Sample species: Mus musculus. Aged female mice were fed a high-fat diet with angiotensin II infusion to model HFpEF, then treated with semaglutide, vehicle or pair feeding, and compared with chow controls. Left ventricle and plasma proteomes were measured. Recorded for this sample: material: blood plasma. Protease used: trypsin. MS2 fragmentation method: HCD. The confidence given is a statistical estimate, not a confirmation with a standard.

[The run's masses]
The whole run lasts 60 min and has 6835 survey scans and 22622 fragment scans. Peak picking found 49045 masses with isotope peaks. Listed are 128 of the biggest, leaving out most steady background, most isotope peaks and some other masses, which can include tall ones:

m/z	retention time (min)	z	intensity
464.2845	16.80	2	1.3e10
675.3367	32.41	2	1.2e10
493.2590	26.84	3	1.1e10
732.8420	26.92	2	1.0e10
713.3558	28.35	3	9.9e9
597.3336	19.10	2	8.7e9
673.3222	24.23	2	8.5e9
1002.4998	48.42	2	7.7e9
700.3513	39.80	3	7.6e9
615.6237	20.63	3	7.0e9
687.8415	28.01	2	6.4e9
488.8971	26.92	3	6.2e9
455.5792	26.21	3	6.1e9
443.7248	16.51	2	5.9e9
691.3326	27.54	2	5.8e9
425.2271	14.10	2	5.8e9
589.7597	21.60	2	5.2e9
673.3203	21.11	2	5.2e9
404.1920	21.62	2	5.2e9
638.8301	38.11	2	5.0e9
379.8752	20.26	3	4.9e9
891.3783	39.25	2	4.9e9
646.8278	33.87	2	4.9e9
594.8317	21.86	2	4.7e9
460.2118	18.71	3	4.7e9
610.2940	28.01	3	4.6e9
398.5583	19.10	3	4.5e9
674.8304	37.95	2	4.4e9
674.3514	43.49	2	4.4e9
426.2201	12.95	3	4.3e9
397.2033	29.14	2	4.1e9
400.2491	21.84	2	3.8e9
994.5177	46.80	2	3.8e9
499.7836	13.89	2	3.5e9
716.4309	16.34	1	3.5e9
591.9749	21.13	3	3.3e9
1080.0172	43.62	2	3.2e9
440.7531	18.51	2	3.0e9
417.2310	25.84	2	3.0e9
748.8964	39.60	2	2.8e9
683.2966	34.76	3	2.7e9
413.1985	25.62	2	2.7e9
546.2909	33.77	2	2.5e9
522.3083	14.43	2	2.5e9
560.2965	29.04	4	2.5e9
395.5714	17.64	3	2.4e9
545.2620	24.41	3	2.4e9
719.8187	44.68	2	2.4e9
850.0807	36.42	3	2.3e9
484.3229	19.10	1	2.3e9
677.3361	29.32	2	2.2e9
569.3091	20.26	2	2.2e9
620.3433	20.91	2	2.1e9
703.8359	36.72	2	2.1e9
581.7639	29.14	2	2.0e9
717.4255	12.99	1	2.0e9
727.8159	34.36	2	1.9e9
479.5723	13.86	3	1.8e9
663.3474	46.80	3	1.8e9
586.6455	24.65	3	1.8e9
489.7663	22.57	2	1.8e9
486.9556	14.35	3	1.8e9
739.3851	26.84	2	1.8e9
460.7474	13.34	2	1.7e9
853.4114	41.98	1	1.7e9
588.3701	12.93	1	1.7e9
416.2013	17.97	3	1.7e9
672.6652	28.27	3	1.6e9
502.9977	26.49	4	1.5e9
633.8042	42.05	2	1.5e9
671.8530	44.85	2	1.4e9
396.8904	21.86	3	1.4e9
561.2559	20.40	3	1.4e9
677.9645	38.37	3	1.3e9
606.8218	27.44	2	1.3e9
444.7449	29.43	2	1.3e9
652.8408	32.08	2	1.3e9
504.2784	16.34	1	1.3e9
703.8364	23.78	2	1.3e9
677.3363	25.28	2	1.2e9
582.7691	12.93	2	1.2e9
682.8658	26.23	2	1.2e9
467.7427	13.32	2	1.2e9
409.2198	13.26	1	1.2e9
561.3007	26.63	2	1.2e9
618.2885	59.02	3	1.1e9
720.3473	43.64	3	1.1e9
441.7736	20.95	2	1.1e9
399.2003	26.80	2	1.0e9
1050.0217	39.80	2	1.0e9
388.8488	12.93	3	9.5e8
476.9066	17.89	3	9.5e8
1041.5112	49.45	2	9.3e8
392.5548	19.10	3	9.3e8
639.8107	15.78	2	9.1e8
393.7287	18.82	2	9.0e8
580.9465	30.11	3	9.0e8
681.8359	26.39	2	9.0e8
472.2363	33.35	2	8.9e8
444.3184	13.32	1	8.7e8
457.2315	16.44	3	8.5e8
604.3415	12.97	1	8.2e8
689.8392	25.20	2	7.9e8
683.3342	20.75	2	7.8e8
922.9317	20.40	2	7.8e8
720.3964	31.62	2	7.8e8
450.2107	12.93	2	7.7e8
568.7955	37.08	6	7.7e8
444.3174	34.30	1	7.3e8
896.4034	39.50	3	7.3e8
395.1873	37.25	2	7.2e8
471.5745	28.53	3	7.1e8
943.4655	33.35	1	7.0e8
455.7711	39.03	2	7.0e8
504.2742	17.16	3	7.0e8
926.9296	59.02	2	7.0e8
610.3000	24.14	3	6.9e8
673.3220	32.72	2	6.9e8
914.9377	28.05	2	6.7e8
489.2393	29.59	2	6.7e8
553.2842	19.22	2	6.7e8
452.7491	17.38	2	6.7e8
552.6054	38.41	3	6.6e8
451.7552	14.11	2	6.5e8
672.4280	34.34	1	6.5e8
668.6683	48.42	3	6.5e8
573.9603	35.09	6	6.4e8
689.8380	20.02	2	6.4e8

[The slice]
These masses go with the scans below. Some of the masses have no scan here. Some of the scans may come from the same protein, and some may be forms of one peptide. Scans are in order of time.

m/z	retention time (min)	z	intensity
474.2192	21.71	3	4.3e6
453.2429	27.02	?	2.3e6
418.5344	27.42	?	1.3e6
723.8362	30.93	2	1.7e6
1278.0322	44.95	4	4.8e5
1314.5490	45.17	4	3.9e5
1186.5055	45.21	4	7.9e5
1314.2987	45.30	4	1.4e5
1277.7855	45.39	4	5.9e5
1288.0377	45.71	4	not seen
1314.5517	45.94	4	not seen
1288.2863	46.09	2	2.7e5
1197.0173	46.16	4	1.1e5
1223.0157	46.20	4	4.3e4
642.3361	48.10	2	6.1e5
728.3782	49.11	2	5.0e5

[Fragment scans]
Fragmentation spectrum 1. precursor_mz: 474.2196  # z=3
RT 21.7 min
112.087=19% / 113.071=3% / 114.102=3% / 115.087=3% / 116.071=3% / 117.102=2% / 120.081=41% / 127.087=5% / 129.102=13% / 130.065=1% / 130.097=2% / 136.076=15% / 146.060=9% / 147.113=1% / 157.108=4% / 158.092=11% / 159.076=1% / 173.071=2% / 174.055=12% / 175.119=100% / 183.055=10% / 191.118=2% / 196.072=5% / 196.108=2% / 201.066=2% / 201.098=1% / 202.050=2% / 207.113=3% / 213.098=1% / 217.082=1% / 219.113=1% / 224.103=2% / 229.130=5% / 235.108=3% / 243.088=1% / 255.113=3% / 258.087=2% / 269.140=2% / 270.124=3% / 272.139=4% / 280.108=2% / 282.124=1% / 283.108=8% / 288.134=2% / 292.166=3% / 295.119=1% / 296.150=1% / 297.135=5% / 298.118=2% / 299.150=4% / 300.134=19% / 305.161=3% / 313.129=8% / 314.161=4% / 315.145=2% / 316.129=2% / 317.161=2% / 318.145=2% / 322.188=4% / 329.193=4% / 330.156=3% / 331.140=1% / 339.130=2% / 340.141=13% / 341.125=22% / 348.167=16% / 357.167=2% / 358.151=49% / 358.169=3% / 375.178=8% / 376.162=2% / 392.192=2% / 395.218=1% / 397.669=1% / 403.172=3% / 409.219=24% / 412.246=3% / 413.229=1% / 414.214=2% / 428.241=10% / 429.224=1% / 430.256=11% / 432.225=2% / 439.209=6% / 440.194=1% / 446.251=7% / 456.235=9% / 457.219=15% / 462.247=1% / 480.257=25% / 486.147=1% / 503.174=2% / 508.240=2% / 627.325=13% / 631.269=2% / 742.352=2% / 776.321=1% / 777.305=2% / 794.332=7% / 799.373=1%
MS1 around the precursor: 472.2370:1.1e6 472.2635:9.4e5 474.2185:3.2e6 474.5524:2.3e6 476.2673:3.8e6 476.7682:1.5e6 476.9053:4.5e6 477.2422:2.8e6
Explained peaks:
y1: 175.119
y2: 322.188
y3: 409.219
y4: 480.257
y5: 627.325
y6: 742.352
y7: 799.373
b2: 292.166
b4: 508.240
b7: 794.332
b7²⁺: 397.669
y1-H2O: 157.108
y1-NH3: 158.092
y2-NH3: 305.161
y3-NH3: 392.192
y3-H2O²⁺: 196.108
y4-H2O: 462.247
b7-H2O: 776.321
b7-NH3: 777.305
internal AS: 159.076
internal FA-CO: 191.118
internal SF-CO: 207.113
internal TD: 217.082
internal FA: 219.113
internal SF: 235.108
immonium R-NH3: 112.087
immonium F: 120.081
immonium Y: 136.076
Suggested sequence: YKTDNGDFASFR
Reliability: 99%
Source protein: Histidine-rich glycoprotein (Hrg, Q9ESB3)

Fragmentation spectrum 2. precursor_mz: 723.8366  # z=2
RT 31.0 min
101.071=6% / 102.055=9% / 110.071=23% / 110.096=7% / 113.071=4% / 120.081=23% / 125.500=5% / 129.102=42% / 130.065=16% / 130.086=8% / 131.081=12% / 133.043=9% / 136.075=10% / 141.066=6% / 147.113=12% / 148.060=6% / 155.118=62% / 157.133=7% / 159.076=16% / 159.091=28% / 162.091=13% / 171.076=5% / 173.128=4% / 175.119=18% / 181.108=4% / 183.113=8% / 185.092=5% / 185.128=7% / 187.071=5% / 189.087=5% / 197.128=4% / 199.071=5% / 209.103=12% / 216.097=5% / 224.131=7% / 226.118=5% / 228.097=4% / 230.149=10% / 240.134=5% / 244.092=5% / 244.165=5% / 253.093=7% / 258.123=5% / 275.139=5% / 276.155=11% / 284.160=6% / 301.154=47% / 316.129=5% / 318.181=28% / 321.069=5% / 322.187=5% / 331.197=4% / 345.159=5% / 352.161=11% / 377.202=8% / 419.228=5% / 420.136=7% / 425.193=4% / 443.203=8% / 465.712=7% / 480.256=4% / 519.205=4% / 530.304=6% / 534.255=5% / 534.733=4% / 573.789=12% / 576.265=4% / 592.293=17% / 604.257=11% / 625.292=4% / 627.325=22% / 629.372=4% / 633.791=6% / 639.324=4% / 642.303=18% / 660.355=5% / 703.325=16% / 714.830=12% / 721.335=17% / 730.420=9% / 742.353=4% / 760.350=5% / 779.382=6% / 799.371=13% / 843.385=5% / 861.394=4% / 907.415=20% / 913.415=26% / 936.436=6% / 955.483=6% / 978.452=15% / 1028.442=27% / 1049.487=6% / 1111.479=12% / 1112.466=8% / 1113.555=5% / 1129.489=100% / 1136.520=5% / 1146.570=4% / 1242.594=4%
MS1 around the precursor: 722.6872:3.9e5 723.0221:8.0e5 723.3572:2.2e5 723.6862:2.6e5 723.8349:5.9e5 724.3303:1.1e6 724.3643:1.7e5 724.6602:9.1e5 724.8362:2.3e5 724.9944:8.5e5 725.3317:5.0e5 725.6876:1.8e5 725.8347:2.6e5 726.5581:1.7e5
Explained peaks:
y1: 175.119
y2: 322.187
y4: 480.256
y5: 627.325
y6: 742.353
y7: 799.371
y8: 913.415
y9: 1028.442
y10: 1129.489
b2: 318.181
b3: 419.228
b4: 534.255
y10-H2O: 1111.479
y10-NH3: 1112.466
b2-NH3: 301.154
a1: 162.091
prec-H2O²⁺: 714.830
immonium F: 120.081
immonium Y: 136.075
Suggested sequence: [Delta:H(2)C(2)]-YKTDNGDFASFR
Reliability: 45%
Source protein: Histidine-rich glycoprotein (Hrg, Q9ESB3), if the peptide is right

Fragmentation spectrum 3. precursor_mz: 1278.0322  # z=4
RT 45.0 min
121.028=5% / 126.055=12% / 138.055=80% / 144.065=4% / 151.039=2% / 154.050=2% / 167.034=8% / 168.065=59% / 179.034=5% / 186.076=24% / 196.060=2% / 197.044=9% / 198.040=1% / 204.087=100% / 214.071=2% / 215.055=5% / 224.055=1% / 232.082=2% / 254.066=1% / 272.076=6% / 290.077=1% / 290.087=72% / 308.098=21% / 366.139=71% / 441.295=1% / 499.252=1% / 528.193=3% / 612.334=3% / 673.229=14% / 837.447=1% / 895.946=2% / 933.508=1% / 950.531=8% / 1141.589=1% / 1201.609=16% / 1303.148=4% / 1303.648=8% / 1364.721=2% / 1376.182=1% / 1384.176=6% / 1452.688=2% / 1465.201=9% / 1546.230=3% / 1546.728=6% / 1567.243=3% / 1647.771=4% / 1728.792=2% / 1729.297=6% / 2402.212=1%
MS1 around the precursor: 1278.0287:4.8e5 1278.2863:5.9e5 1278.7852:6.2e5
Explained peaks:
b5: 499.252
b6: 612.334
b8: 837.447
b9: 950.531
b13: 1364.721
b9-NH3: 933.508
HexNAc fragment: 138.055
HexNAc fragment: 144.065
HexNAc-2H2O: 168.065
HexNAc-H2O: 186.076
HexNAc: 204.087
NeuGc-H2O: 290.087
NeuGc: 308.098
HexHexNAc: 366.139
Hex2HexNAc: 528.193
Y1²⁺: 1201.609
Y2²⁺: 1303.148
Y3²⁺: 1384.176
Y4²⁺: 1465.201
Y5²⁺: 1546.230
Y1: 2402.212
Y2²⁺ iso1: 1303.648
Y5²⁺ iso1: 1546.728
Suggested sequence: LQEGALPQLPPGYPPHSGAN[Glycan:HexNAc5Hex6NeuGc3]R via the M+1 peak
Reliability: 90%
Source protein: Histidine-rich glycoprotein (Hrg, Q9ESB3)

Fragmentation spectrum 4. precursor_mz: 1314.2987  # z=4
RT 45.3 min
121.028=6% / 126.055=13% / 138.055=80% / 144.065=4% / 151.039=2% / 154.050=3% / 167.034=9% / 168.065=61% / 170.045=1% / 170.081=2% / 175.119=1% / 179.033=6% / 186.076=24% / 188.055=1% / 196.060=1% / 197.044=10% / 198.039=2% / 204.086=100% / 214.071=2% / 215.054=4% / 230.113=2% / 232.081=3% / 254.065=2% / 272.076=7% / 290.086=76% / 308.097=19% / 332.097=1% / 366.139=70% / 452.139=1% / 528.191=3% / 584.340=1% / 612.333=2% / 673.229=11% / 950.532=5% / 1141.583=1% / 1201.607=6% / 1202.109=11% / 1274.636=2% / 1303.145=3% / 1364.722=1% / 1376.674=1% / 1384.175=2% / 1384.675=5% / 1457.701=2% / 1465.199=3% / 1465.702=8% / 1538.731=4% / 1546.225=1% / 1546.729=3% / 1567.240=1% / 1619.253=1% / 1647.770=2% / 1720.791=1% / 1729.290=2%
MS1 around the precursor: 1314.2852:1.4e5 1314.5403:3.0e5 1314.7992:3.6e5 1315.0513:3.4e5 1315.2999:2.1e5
Explained peaks:
y1: 175.119
b6: 612.333
b9: 950.532
b13: 1364.722
a6: 584.340
HexNAc fragment: 138.055
HexNAc fragment: 144.065
HexNAc-2H2O: 168.065
HexNAc-H2O: 186.076
HexNAc: 204.086
NeuGc-H2O: 290.086
NeuGc: 308.097
HexHexNAc: 366.139
Hex2HexNAc: 528.191
Y1²⁺: 1201.607
Y1+Fuc²⁺: 1274.636
Y2²⁺: 1303.145
Y3²⁺: 1384.175
Y4²⁺: 1465.199
Y5²⁺: 1546.225
Y1²⁺ iso1: 1202.109
Y3²⁺ iso1: 1384.675
Y4²⁺ iso1: 1465.702
Y5²⁺ iso1: 1546.729
Suggested sequence: LQEGALPQLPPGYPPHSGAN[Glycan:HexNAc5Hex6Fuc1NeuGc3]R
Reliability: 90%
Source protein: Histidine-rich glycoprotein (Hrg, Q9ESB3)

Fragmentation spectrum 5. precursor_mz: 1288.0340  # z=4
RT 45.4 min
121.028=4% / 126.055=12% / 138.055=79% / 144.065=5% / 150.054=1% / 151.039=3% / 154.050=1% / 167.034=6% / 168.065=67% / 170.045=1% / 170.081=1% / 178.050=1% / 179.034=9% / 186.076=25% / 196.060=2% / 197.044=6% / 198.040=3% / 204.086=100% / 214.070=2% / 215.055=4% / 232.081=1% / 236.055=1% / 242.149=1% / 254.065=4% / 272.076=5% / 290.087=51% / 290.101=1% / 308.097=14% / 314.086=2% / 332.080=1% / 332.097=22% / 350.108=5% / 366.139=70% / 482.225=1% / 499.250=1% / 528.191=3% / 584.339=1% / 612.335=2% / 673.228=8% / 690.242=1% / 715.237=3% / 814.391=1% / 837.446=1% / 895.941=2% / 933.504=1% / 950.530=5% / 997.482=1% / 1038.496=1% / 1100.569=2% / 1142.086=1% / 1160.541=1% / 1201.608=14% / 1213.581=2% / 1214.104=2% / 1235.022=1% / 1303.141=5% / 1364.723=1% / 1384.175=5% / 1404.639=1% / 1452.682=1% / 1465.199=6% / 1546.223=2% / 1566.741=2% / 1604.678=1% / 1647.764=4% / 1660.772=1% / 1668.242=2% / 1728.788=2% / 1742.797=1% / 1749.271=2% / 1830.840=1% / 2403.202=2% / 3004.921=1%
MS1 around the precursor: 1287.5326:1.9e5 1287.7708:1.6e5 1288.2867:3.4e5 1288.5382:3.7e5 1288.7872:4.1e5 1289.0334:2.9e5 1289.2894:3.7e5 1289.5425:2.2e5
Explained peaks:
b2: 242.149
b5: 499.250
b6: 612.335
b8: 837.446
b9: 950.530
b13: 1364.723
b5-NH3: 482.225
b9-NH3: 933.504
a6: 584.339
HexNAc fragment: 138.055
HexNAc fragment: 144.065
HexNAc-2H2O: 168.065
HexNAc-H2O: 186.076
HexNAc: 204.086
NeuGc-H2O: 290.087
NeuGc: 308.097
HexHexNAc: 366.139
Hex2HexNAc: 528.191
Y1²⁺: 1201.608
Y2²⁺: 1303.141
Y3²⁺: 1384.175
Y4²⁺: 1465.199
Y5²⁺: 1546.223
Suggested sequence: LQEGALPQLPPGYPPHSGAN[Glycan:HexNAc6Hex5NeuGc3]R
Reliability: 90%
Source protein: Histidine-rich glycoprotein (Hrg, Q9ESB3)

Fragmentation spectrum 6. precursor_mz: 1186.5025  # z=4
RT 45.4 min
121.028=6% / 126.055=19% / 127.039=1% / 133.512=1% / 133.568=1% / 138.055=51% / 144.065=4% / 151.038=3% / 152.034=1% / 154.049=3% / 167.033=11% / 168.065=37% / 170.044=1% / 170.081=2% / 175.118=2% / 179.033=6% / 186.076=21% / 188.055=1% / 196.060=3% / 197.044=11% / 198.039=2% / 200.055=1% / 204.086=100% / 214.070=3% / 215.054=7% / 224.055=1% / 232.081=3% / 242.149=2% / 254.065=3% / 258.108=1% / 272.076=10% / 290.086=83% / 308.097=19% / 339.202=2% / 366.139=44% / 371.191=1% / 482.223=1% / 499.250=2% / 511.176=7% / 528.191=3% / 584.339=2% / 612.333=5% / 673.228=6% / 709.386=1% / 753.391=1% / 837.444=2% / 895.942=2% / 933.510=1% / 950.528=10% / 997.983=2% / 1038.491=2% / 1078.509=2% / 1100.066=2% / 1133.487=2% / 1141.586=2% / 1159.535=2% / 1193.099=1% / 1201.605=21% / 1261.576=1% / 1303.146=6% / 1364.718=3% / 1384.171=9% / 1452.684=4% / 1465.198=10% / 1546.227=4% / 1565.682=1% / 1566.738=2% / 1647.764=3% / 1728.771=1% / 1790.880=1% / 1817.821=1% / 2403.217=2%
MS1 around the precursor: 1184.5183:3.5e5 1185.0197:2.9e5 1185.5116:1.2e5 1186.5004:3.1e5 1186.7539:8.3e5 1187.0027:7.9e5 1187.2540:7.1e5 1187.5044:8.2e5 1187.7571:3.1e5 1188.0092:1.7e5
Explained peaks:
y1: 175.118
b2: 242.149
b3: 371.191
b5: 499.250
b6: 612.333
b7: 709.386
b8: 837.444
b9: 950.528
b13: 1364.718
b5-NH3: 482.223
b9-NH3: 933.510
a6: 584.339
HexNAc fragment: 138.055
HexNAc fragment: 144.065
HexNAc-2H2O: 168.065
HexNAc-H2O: 186.076
HexNAc: 204.086
NeuGc-H2O: 290.086
NeuGc: 308.097
HexHexNAc: 366.139
Hex2HexNAc: 528.191
Y0²⁺: 1100.066
Y1²⁺: 1201.605
Y2²⁺: 1303.146
Y3²⁺: 1384.171
Y4²⁺: 1465.198
Y5²⁺: 1546.227
internal QE: 258.108
internal LPQ: 339.202
Suggested sequence: LQEGALPQLPPGYPPHSGAN[Glycan:HexNAc4Hex5NeuGc3]R
Reliability: 90%
Source protein: Histidine-rich glycoprotein (Hrg, Q9ESB3)

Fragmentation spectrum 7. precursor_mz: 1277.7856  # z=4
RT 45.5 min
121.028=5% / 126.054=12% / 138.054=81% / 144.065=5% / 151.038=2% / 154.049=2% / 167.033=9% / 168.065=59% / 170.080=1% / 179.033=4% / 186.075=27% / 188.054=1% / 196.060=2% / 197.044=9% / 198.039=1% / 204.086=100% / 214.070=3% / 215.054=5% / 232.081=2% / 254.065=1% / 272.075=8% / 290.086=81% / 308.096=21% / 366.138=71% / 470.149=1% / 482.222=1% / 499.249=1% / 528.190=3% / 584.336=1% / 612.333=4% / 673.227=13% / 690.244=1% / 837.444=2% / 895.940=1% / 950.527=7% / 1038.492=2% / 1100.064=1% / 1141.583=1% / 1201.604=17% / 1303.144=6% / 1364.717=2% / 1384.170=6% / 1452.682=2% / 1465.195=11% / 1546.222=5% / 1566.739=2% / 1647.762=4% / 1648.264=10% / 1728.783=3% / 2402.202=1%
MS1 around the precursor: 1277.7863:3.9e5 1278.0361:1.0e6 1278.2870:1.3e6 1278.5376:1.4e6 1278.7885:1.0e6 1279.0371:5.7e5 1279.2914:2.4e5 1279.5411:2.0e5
Explained peaks:
b5: 499.249
b6: 612.333
b8: 837.444
b9: 950.527
b13: 1364.717
b5-NH3: 482.222
a6: 584.336
HexNAc fragment: 138.054
HexNAc fragment: 144.065
HexNAc-2H2O: 168.065
HexNAc-H2O: 186.075
HexNAc: 204.086
NeuGc-H2O: 290.086
NeuGc: 308.096
HexHexNAc: 366.138
Hex2HexNAc: 528.190
Y0²⁺: 1100.064
Y1²⁺: 1201.604
Y2²⁺: 1303.144
Y3²⁺: 1384.170
Y4²⁺: 1465.195
Y5²⁺: 1546.222
Y1: 2402.202
Suggested sequence: LQEGALPQLPPGYPPHSGAN[Glycan:HexNAc5Hex6NeuGc3]R
Reliability: 90%
Source protein: Histidine-rich glycoprotein (Hrg, Q9ESB3)

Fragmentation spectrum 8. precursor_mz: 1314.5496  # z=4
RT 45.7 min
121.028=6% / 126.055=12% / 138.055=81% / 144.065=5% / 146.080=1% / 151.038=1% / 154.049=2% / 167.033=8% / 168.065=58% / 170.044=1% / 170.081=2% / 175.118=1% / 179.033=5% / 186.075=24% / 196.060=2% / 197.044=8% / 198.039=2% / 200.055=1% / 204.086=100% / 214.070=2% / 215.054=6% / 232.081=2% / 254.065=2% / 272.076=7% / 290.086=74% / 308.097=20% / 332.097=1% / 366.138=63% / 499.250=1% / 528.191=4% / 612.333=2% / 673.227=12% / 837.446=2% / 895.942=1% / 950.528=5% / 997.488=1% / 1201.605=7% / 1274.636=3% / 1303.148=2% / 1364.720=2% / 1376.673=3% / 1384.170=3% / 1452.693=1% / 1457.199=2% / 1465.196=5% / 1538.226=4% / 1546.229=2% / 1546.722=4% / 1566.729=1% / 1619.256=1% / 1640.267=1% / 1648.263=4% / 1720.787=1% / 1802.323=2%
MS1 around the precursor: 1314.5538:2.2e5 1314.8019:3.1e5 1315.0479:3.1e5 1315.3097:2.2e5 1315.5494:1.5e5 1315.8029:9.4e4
Explained peaks:
y1: 175.118
b5: 499.250
b6: 612.333
b8: 837.446
b9: 950.528
b13: 1364.720
HexNAc fragment: 138.055
HexNAc fragment: 144.065
HexNAc-2H2O: 168.065
HexNAc-H2O: 186.075
HexNAc: 204.086
NeuGc-H2O: 290.086
NeuGc: 308.097
HexHexNAc: 366.138
Hex2HexNAc: 528.191
Y1²⁺: 1201.605
Y1+Fuc²⁺: 1274.636
Y2²⁺: 1303.148
Y3²⁺: 1384.170
Y4²⁺: 1465.196
Y5²⁺: 1546.229
Y5²⁺ iso1: 1546.722
Suggested sequence: LQEGALPQLPPGYPPHSGAN[Glycan:HexNAc5Hex6Fuc1NeuGc3]R via the M+1 peak
Reliability: 90%
Source protein: Histidine-rich glycoprotein (Hrg, Q9ESB3)

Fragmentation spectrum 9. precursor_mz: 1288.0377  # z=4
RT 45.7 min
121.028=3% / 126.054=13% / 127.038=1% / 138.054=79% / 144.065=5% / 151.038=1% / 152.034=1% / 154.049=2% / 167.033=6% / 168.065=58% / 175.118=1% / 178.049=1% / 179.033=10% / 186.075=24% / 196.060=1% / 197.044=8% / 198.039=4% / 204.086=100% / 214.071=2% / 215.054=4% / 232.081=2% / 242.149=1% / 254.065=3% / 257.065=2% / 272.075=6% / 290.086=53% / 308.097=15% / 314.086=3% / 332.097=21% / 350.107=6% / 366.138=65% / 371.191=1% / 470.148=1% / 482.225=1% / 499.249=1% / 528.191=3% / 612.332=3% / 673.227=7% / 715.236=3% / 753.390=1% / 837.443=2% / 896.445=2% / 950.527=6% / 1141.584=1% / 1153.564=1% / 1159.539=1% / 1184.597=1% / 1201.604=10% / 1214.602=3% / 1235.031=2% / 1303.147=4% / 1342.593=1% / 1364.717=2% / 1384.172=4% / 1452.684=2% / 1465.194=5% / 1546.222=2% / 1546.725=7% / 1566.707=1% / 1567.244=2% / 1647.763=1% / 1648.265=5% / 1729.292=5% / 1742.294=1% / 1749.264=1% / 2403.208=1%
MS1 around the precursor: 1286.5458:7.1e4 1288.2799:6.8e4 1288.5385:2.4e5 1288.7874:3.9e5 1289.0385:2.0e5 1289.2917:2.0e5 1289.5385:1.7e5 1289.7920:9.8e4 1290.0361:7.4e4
Explained peaks:
y1: 175.118
b2: 242.149
b3: 371.191
b5: 499.249
b6: 612.332
b8: 837.443
b9: 950.527
b13: 1364.717
b5-NH3: 482.225
HexNAc fragment: 138.054
HexNAc fragment: 144.065
HexNAc-2H2O: 168.065
HexNAc-H2O: 186.075
HexNAc: 204.086
NeuGc-H2O: 290.086
NeuGc: 308.097
HexHexNAc: 366.138
Hex2HexNAc: 528.191
Y1²⁺: 1201.604
Y2²⁺: 1303.147
Y3²⁺: 1384.172
Y4²⁺: 1465.194
Y5²⁺: 1546.222
Y5²⁺ iso1: 1546.725
Suggested sequence: LQEGALPQLPPGYPPHSGAN[Glycan:HexNAc6Hex5NeuGc3]R
Reliability: 90%
Source protein: Histidine-rich glycoprotein (Hrg, Q9ESB3)

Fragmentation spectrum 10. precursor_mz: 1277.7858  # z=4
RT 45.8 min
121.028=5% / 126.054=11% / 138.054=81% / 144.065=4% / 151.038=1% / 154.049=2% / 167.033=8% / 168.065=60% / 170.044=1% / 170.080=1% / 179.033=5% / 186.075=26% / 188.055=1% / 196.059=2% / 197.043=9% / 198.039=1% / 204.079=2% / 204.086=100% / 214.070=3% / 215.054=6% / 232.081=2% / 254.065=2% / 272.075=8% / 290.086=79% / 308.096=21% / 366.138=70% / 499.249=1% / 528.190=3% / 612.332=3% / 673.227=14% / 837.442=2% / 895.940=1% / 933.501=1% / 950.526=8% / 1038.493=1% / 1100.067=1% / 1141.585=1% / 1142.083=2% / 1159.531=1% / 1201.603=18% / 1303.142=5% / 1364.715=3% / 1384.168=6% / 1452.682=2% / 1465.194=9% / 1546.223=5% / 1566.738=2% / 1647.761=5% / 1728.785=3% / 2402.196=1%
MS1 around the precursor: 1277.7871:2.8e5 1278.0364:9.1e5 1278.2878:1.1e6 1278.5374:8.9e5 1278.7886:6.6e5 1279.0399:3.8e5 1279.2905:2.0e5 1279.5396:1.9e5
Explained peaks:
b5: 499.249
b6: 612.332
b8: 837.442
b9: 950.526
b13: 1364.715
b9-NH3: 933.501
HexNAc fragment: 138.054
HexNAc fragment: 144.065
HexNAc-2H2O: 168.065
HexNAc-H2O: 186.075
HexNAc: 204.086
NeuGc-H2O: 290.086
NeuGc: 308.096
HexHexNAc: 366.138
Hex2HexNAc: 528.190
Y0²⁺: 1100.067
Y1²⁺: 1201.603
Y2²⁺: 1303.142
Y3²⁺: 1384.168
Y4²⁺: 1465.194
Y5²⁺: 1546.223
Y1: 2402.196
Suggested sequence: LQEGALPQLPPGYPPHSGAN[Glycan:HexNAc5Hex6NeuGc3]R
Reliability: 90%
Source protein: Histidine-rich glycoprotein (Hrg, Q9ESB3)

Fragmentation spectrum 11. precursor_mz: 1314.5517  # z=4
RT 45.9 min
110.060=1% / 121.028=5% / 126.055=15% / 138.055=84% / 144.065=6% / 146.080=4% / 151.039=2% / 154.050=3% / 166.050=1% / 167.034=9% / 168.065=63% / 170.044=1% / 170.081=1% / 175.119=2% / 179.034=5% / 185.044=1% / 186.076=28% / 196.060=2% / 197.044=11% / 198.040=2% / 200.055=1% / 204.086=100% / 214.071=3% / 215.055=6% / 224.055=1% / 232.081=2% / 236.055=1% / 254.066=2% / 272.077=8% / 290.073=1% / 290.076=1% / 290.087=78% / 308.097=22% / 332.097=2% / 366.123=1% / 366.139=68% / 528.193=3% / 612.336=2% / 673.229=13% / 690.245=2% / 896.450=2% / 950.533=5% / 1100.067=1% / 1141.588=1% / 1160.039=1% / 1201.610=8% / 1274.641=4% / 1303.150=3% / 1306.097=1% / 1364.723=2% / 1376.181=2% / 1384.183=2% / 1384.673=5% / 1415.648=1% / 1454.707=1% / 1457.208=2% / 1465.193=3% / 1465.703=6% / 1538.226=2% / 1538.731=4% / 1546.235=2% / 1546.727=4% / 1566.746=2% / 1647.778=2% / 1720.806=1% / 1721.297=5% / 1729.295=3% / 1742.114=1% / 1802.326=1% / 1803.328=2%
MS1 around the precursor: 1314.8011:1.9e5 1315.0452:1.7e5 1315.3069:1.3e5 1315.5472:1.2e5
Explained peaks:
y1: 175.119
b6: 612.336
b9: 950.533
b13: 1364.723
HexNAc fragment: 138.055
HexNAc fragment: 144.065
HexNAc-2H2O: 168.065
HexNAc-H2O: 186.076
HexNAc: 204.086
NeuGc-H2O: 290.087
NeuGc: 308.097
HexHexNAc: 366.139
Hex2HexNAc: 528.193
Y0²⁺: 1100.067
Y1²⁺: 1201.610
Y1+Fuc²⁺: 1274.641
Y2²⁺: 1303.150
Y2+Fuc²⁺: 1376.181
Y3²⁺: 1384.183
Y4²⁺: 1465.193
Y5²⁺: 1546.235
Y3²⁺ iso1: 1384.673
Y4²⁺ iso1: 1465.703
Y5²⁺ iso1: 1546.727
Suggested sequence: LQEGALPQLPPGYPPHSGAN[Glycan:HexNAc5Hex6Fuc1NeuGc3]R via the M+1 peak
Reliability: 90%
Source protein: Histidine-rich glycoprotein (Hrg, Q9ESB3)

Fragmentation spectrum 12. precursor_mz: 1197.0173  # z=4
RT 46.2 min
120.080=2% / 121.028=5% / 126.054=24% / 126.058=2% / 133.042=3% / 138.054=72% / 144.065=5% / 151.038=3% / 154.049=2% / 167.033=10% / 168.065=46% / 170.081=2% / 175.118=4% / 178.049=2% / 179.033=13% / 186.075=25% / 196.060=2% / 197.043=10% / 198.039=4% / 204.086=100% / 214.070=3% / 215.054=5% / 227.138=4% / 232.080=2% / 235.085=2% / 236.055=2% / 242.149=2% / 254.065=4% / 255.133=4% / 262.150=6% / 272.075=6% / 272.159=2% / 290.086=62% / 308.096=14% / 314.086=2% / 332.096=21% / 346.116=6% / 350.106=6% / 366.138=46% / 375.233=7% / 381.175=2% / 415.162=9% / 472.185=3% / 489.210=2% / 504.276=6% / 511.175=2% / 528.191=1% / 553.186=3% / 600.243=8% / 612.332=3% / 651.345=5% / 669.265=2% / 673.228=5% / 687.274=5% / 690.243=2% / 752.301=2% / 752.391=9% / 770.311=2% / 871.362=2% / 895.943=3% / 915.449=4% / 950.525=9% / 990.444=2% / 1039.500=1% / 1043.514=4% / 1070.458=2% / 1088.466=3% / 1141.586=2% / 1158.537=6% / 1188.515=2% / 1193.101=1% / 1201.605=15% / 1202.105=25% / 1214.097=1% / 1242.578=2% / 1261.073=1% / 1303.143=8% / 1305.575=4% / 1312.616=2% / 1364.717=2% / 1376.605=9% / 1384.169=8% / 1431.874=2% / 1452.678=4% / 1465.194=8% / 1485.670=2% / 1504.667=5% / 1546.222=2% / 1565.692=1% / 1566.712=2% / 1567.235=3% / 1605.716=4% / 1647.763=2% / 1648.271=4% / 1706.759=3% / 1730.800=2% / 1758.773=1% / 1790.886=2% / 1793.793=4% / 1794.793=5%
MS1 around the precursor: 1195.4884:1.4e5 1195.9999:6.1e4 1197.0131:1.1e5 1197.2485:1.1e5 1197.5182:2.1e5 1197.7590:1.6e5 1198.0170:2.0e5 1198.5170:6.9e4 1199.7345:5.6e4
Explained peaks:
y1: 175.118
y20²⁺: 1043.514
b2: 242.149
b6: 612.332
b9: 950.525
b13: 1364.717
HexNAc fragment: 138.054
HexNAc fragment: 144.065
HexNAc-2H2O: 168.065
HexNAc-H2O: 186.075
HexNAc: 204.086
NeuGc-H2O: 290.086
NeuGc: 308.096
HexHexNAc: 366.138
Hex2HexNAc: 528.191
Y1²⁺: 1201.605
Y2²⁺: 1303.143
Y3²⁺: 1384.169
Y4²⁺: 1465.194
Y5²⁺: 1546.222
Y1²⁺ iso1: 1202.105
Suggested sequence: LQEGALPQLPPGYPPHSGANR with an N-glycan of about 2586 Da, composition not settled
Reliability: 90%
Source protein: Histidine-rich glycoprotein (Hrg, Q9ESB3)

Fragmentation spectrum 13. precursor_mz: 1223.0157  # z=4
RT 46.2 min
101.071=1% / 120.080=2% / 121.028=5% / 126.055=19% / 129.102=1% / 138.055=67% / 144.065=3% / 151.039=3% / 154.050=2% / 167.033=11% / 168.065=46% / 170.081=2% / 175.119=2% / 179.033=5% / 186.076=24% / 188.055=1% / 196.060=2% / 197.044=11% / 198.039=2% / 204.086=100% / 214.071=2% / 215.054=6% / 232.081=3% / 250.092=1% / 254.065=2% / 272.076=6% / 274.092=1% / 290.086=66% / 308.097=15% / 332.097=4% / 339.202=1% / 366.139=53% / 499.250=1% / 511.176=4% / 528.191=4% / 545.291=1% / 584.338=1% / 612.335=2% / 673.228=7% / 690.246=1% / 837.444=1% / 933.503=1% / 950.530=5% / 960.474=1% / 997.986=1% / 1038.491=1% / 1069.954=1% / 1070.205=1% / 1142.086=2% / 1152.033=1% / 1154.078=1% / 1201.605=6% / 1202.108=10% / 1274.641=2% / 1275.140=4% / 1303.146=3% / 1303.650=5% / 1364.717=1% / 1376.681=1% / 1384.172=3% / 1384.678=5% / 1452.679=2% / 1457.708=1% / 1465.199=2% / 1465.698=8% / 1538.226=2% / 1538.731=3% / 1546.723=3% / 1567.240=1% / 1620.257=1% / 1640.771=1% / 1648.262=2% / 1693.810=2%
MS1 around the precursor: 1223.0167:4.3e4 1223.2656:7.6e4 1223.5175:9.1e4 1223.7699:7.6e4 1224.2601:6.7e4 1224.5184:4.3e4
Explained peaks:
y1: 175.119
b5: 499.250
b6: 612.335
b8: 837.444
b9: 950.530
b13: 1364.717
b9-NH3: 933.503
a6: 584.338
HexNAc fragment: 138.055
HexNAc fragment: 144.065
HexNAc-2H2O: 168.065
HexNAc-H2O: 186.076
HexNAc: 204.086
NeuGc-H2O: 290.086
NeuGc: 308.097
HexHexNAc: 366.139
Hex2HexNAc: 528.191
Y1²⁺: 1201.605
Y1+Fuc²⁺: 1274.641
Y2²⁺: 1303.146
Y3²⁺: 1384.172
Y4²⁺: 1465.199
internal LPQ: 339.202
immonium Q: 101.071
Y1²⁺ iso1: 1202.108
Y1+Fuc²⁺ iso1: 1275.140
Y2²⁺ iso1: 1303.650
Y3²⁺ iso1: 1384.678
Suggested sequence: LQEGALPQLPPGYPPHSGAN[Glycan:HexNAc4Hex5Fuc1NeuGc3]R
Reliability: 90%
Source protein: Histidine-rich glycoprotein (Hrg, Q9ESB3)

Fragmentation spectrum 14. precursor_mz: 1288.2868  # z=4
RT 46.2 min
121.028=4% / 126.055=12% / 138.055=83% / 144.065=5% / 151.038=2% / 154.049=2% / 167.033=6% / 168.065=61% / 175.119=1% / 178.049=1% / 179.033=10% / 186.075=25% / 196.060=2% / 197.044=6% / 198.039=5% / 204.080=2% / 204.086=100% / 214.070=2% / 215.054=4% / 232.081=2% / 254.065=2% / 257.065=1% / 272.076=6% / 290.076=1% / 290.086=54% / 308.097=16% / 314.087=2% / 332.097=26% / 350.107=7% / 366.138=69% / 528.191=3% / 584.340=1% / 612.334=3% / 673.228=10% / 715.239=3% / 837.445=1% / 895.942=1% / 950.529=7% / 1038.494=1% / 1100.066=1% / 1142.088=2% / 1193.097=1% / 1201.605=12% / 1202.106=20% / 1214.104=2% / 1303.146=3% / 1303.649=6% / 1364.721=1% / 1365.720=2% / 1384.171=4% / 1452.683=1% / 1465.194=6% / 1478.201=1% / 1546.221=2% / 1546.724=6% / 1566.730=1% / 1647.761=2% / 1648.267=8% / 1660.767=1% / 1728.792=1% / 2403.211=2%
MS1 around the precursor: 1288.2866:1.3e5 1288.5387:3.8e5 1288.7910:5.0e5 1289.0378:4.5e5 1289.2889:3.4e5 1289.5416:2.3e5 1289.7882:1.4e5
Explained peaks:
y1: 175.119
b6: 612.334
b8: 837.445
b9: 950.529
b13: 1364.721
a6: 584.340
HexNAc fragment: 138.055
HexNAc fragment: 144.065
HexNAc-2H2O: 168.065
HexNAc-H2O: 186.075
HexNAc: 204.086
NeuGc-H2O: 290.086
NeuGc: 308.097
HexHexNAc: 366.138
Hex2HexNAc: 528.191
Y0²⁺: 1100.066
Y1²⁺: 1201.605
Y2²⁺: 1303.146
Y3²⁺: 1384.171
Y4²⁺: 1465.194
Y5²⁺: 1546.221
Y1²⁺ iso1: 1202.106
Y2²⁺ iso1: 1303.649
b13 iso1: 1365.720
Y5²⁺ iso1: 1546.724
Suggested sequence: LQEGALPQLPPGYPPHSGAN[Glycan:HexNAc6Hex5NeuGc3]R via the M+1 peak
Reliability: 90%
Source protein: Histidine-rich glycoprotein (Hrg, Q9ESB3)

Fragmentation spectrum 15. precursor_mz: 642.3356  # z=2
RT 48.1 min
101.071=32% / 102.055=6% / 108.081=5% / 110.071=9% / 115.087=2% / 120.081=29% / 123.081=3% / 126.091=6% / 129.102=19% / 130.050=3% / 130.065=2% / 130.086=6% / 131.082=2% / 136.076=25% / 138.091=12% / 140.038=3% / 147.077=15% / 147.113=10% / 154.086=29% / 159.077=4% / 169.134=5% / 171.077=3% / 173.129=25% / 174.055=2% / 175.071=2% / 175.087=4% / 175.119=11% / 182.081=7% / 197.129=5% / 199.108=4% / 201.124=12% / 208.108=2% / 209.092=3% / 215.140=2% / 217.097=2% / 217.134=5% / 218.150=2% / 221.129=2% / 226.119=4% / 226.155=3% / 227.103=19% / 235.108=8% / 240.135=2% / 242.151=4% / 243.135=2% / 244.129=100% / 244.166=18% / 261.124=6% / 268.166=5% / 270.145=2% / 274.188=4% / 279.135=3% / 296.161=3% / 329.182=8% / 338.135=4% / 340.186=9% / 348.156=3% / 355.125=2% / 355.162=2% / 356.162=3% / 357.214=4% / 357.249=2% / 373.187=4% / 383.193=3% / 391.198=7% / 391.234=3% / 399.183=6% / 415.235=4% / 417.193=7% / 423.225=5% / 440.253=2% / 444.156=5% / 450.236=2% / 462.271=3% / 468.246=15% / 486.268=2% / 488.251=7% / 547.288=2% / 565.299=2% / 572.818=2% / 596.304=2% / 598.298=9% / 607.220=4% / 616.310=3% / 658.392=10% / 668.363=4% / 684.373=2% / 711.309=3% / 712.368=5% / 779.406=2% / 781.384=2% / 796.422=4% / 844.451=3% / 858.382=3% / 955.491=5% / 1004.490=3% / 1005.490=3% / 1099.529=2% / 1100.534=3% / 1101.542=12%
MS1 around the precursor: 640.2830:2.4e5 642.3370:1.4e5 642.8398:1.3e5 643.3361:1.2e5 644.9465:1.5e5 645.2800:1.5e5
Explained peaks:
y1: 147.077
y2: 244.129
y3: 391.198
y4: 488.251
y5: 616.310
y8: 955.491
b2: 201.124
b3: 329.182
b6: 668.363
b7: 796.422
y1-NH3: 130.050
y2-H2O: 226.119
y2-NH3: 227.103
y3-H2O: 373.187
y6-NH3: 712.368
a2: 173.129
internal PEI: 340.186
internal QPE: 355.162
internal LQPE: 468.246
internal PEIQP: 565.299
immonium Q: 101.071
immonium E: 102.055
immonium F: 120.081
Suggested sequence: SLQPEIQPFPQ
Reliability: 99%
Source protein: Histidine-rich glycoprotein (Hrg, Q9ESB3)

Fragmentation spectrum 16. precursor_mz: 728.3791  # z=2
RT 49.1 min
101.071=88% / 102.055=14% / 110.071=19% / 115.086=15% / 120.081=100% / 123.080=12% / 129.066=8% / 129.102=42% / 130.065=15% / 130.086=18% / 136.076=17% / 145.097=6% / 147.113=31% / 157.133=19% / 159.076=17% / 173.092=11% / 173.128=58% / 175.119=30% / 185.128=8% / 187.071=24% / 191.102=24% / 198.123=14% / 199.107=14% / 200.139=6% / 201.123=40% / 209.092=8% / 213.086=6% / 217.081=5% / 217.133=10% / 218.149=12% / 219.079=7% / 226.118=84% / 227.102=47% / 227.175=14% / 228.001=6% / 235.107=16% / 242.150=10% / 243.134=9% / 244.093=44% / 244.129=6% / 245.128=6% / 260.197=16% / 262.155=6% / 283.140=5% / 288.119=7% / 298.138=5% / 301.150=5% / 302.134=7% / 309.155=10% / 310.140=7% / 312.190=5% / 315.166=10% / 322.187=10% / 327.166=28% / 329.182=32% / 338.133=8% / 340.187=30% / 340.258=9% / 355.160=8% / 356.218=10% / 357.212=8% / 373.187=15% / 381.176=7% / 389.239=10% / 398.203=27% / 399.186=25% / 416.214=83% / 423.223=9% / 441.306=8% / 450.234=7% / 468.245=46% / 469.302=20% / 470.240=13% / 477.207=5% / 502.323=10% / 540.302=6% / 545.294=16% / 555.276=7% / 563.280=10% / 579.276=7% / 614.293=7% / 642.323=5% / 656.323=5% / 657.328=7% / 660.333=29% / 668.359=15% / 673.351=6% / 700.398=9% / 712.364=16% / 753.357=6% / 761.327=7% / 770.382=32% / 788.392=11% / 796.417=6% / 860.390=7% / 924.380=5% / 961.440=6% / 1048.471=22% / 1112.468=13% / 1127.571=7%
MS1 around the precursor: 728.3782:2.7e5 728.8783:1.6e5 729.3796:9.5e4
Relative to scan 15, this peptide measures about 172.09 Da heavier. Recurring here: scan 15's b2, b3, b6 and b7. Moved by the same mass: scan 15's y2 to 416.214 (y4 here), y3 to 563.280 (y5 here), y4 to 660.333 (y6 here), y5 to 788.392 (y7 here), y8 to 1127.571 (y10 here).
Explained peaks:
y2: 191.102
y4: 416.214
y5: 563.280
y6: 660.333
y7: 788.392
y10: 1127.571
b2: 201.123
b3: 329.182
b5: 555.276
b6: 668.359
b7: 796.417
y2-H2O: 173.092
y3-H2O: 301.150
y3-NH3: 302.134
y4-H2O: 398.203
y4-NH3: 399.186
y6-H2O: 642.323
y7-H2O: 770.382
a2: 173.128
internal PQT-H2O: 309.155
internal PQT: 327.166
internal PEI: 340.187
internal QPE: 355.160
internal QPF: 373.187
internal LQPE: 468.245
internal QPFP: 470.240
internal PEIQPF: 712.364
immonium Q: 101.071
immonium E: 102.055
immonium F: 120.081
Suggested sequence: SLQPEIQPFPQTA
Reliability: 99%
Source protein: Histidine-rich glycoprotein (Hrg, Q9ESB3)

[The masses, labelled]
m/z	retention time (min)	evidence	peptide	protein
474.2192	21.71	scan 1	YKTDNGDFASFR	Hrg
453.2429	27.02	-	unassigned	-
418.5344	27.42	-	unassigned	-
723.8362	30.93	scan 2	[Delta:H(2)C(2)]-YKTDNGDFASFR (only a guess)	Hrg, if the peptide is right
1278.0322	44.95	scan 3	LQEGALPQLPPGYPPHSGAN[Glycan:HexNAc5Hex6NeuGc3]R via the M+1 peak	Hrg
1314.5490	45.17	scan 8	LQEGALPQLPPGYPPHSGAN[Glycan:HexNAc5Hex6Fuc1NeuGc3]R via the M+1 peak	Hrg
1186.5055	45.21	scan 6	LQEGALPQLPPGYPPHSGAN[Glycan:HexNAc4Hex5NeuGc3]R	Hrg
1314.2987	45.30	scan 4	LQEGALPQLPPGYPPHSGAN[Glycan:HexNAc5Hex6Fuc1NeuGc3]R	Hrg
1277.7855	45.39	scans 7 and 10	LQEGALPQLPPGYPPHSGAN[Glycan:HexNAc5Hex6NeuGc3]R	Hrg
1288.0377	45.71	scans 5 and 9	LQEGALPQLPPGYPPHSGAN[Glycan:HexNAc6Hex5NeuGc3]R	Hrg
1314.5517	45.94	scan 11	LQEGALPQLPPGYPPHSGAN[Glycan:HexNAc5Hex6Fuc1NeuGc3]R via the M+1 peak	Hrg
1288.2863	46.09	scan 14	LQEGALPQLPPGYPPHSGAN[Glycan:HexNAc6Hex5NeuGc3]R via the M+1 peak	Hrg
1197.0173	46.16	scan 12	LQEGALPQLPPGYPPHSGANR, glycosylated (about 2586 Da of glycan, composition uncertain)	Hrg
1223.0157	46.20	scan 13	LQEGALPQLPPGYPPHSGAN[Glycan:HexNAc4Hex5Fuc1NeuGc3]R	Hrg
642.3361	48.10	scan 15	SLQPEIQPFPQ	Hrg
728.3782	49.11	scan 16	SLQPEIQPFPQTA	Hrg

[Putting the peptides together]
- Scans 1, 3, 4, 5, 6, 7, 8, 9, 10, 11, 12, 13, 14, 15 and 16: 4 peptides of Histidine-rich glycoprotein (Hrg, Q9ESB3). These scans cover residues 163-174, 303-323 and 488-500 of its 525 residues. Scan 2 may belong here too.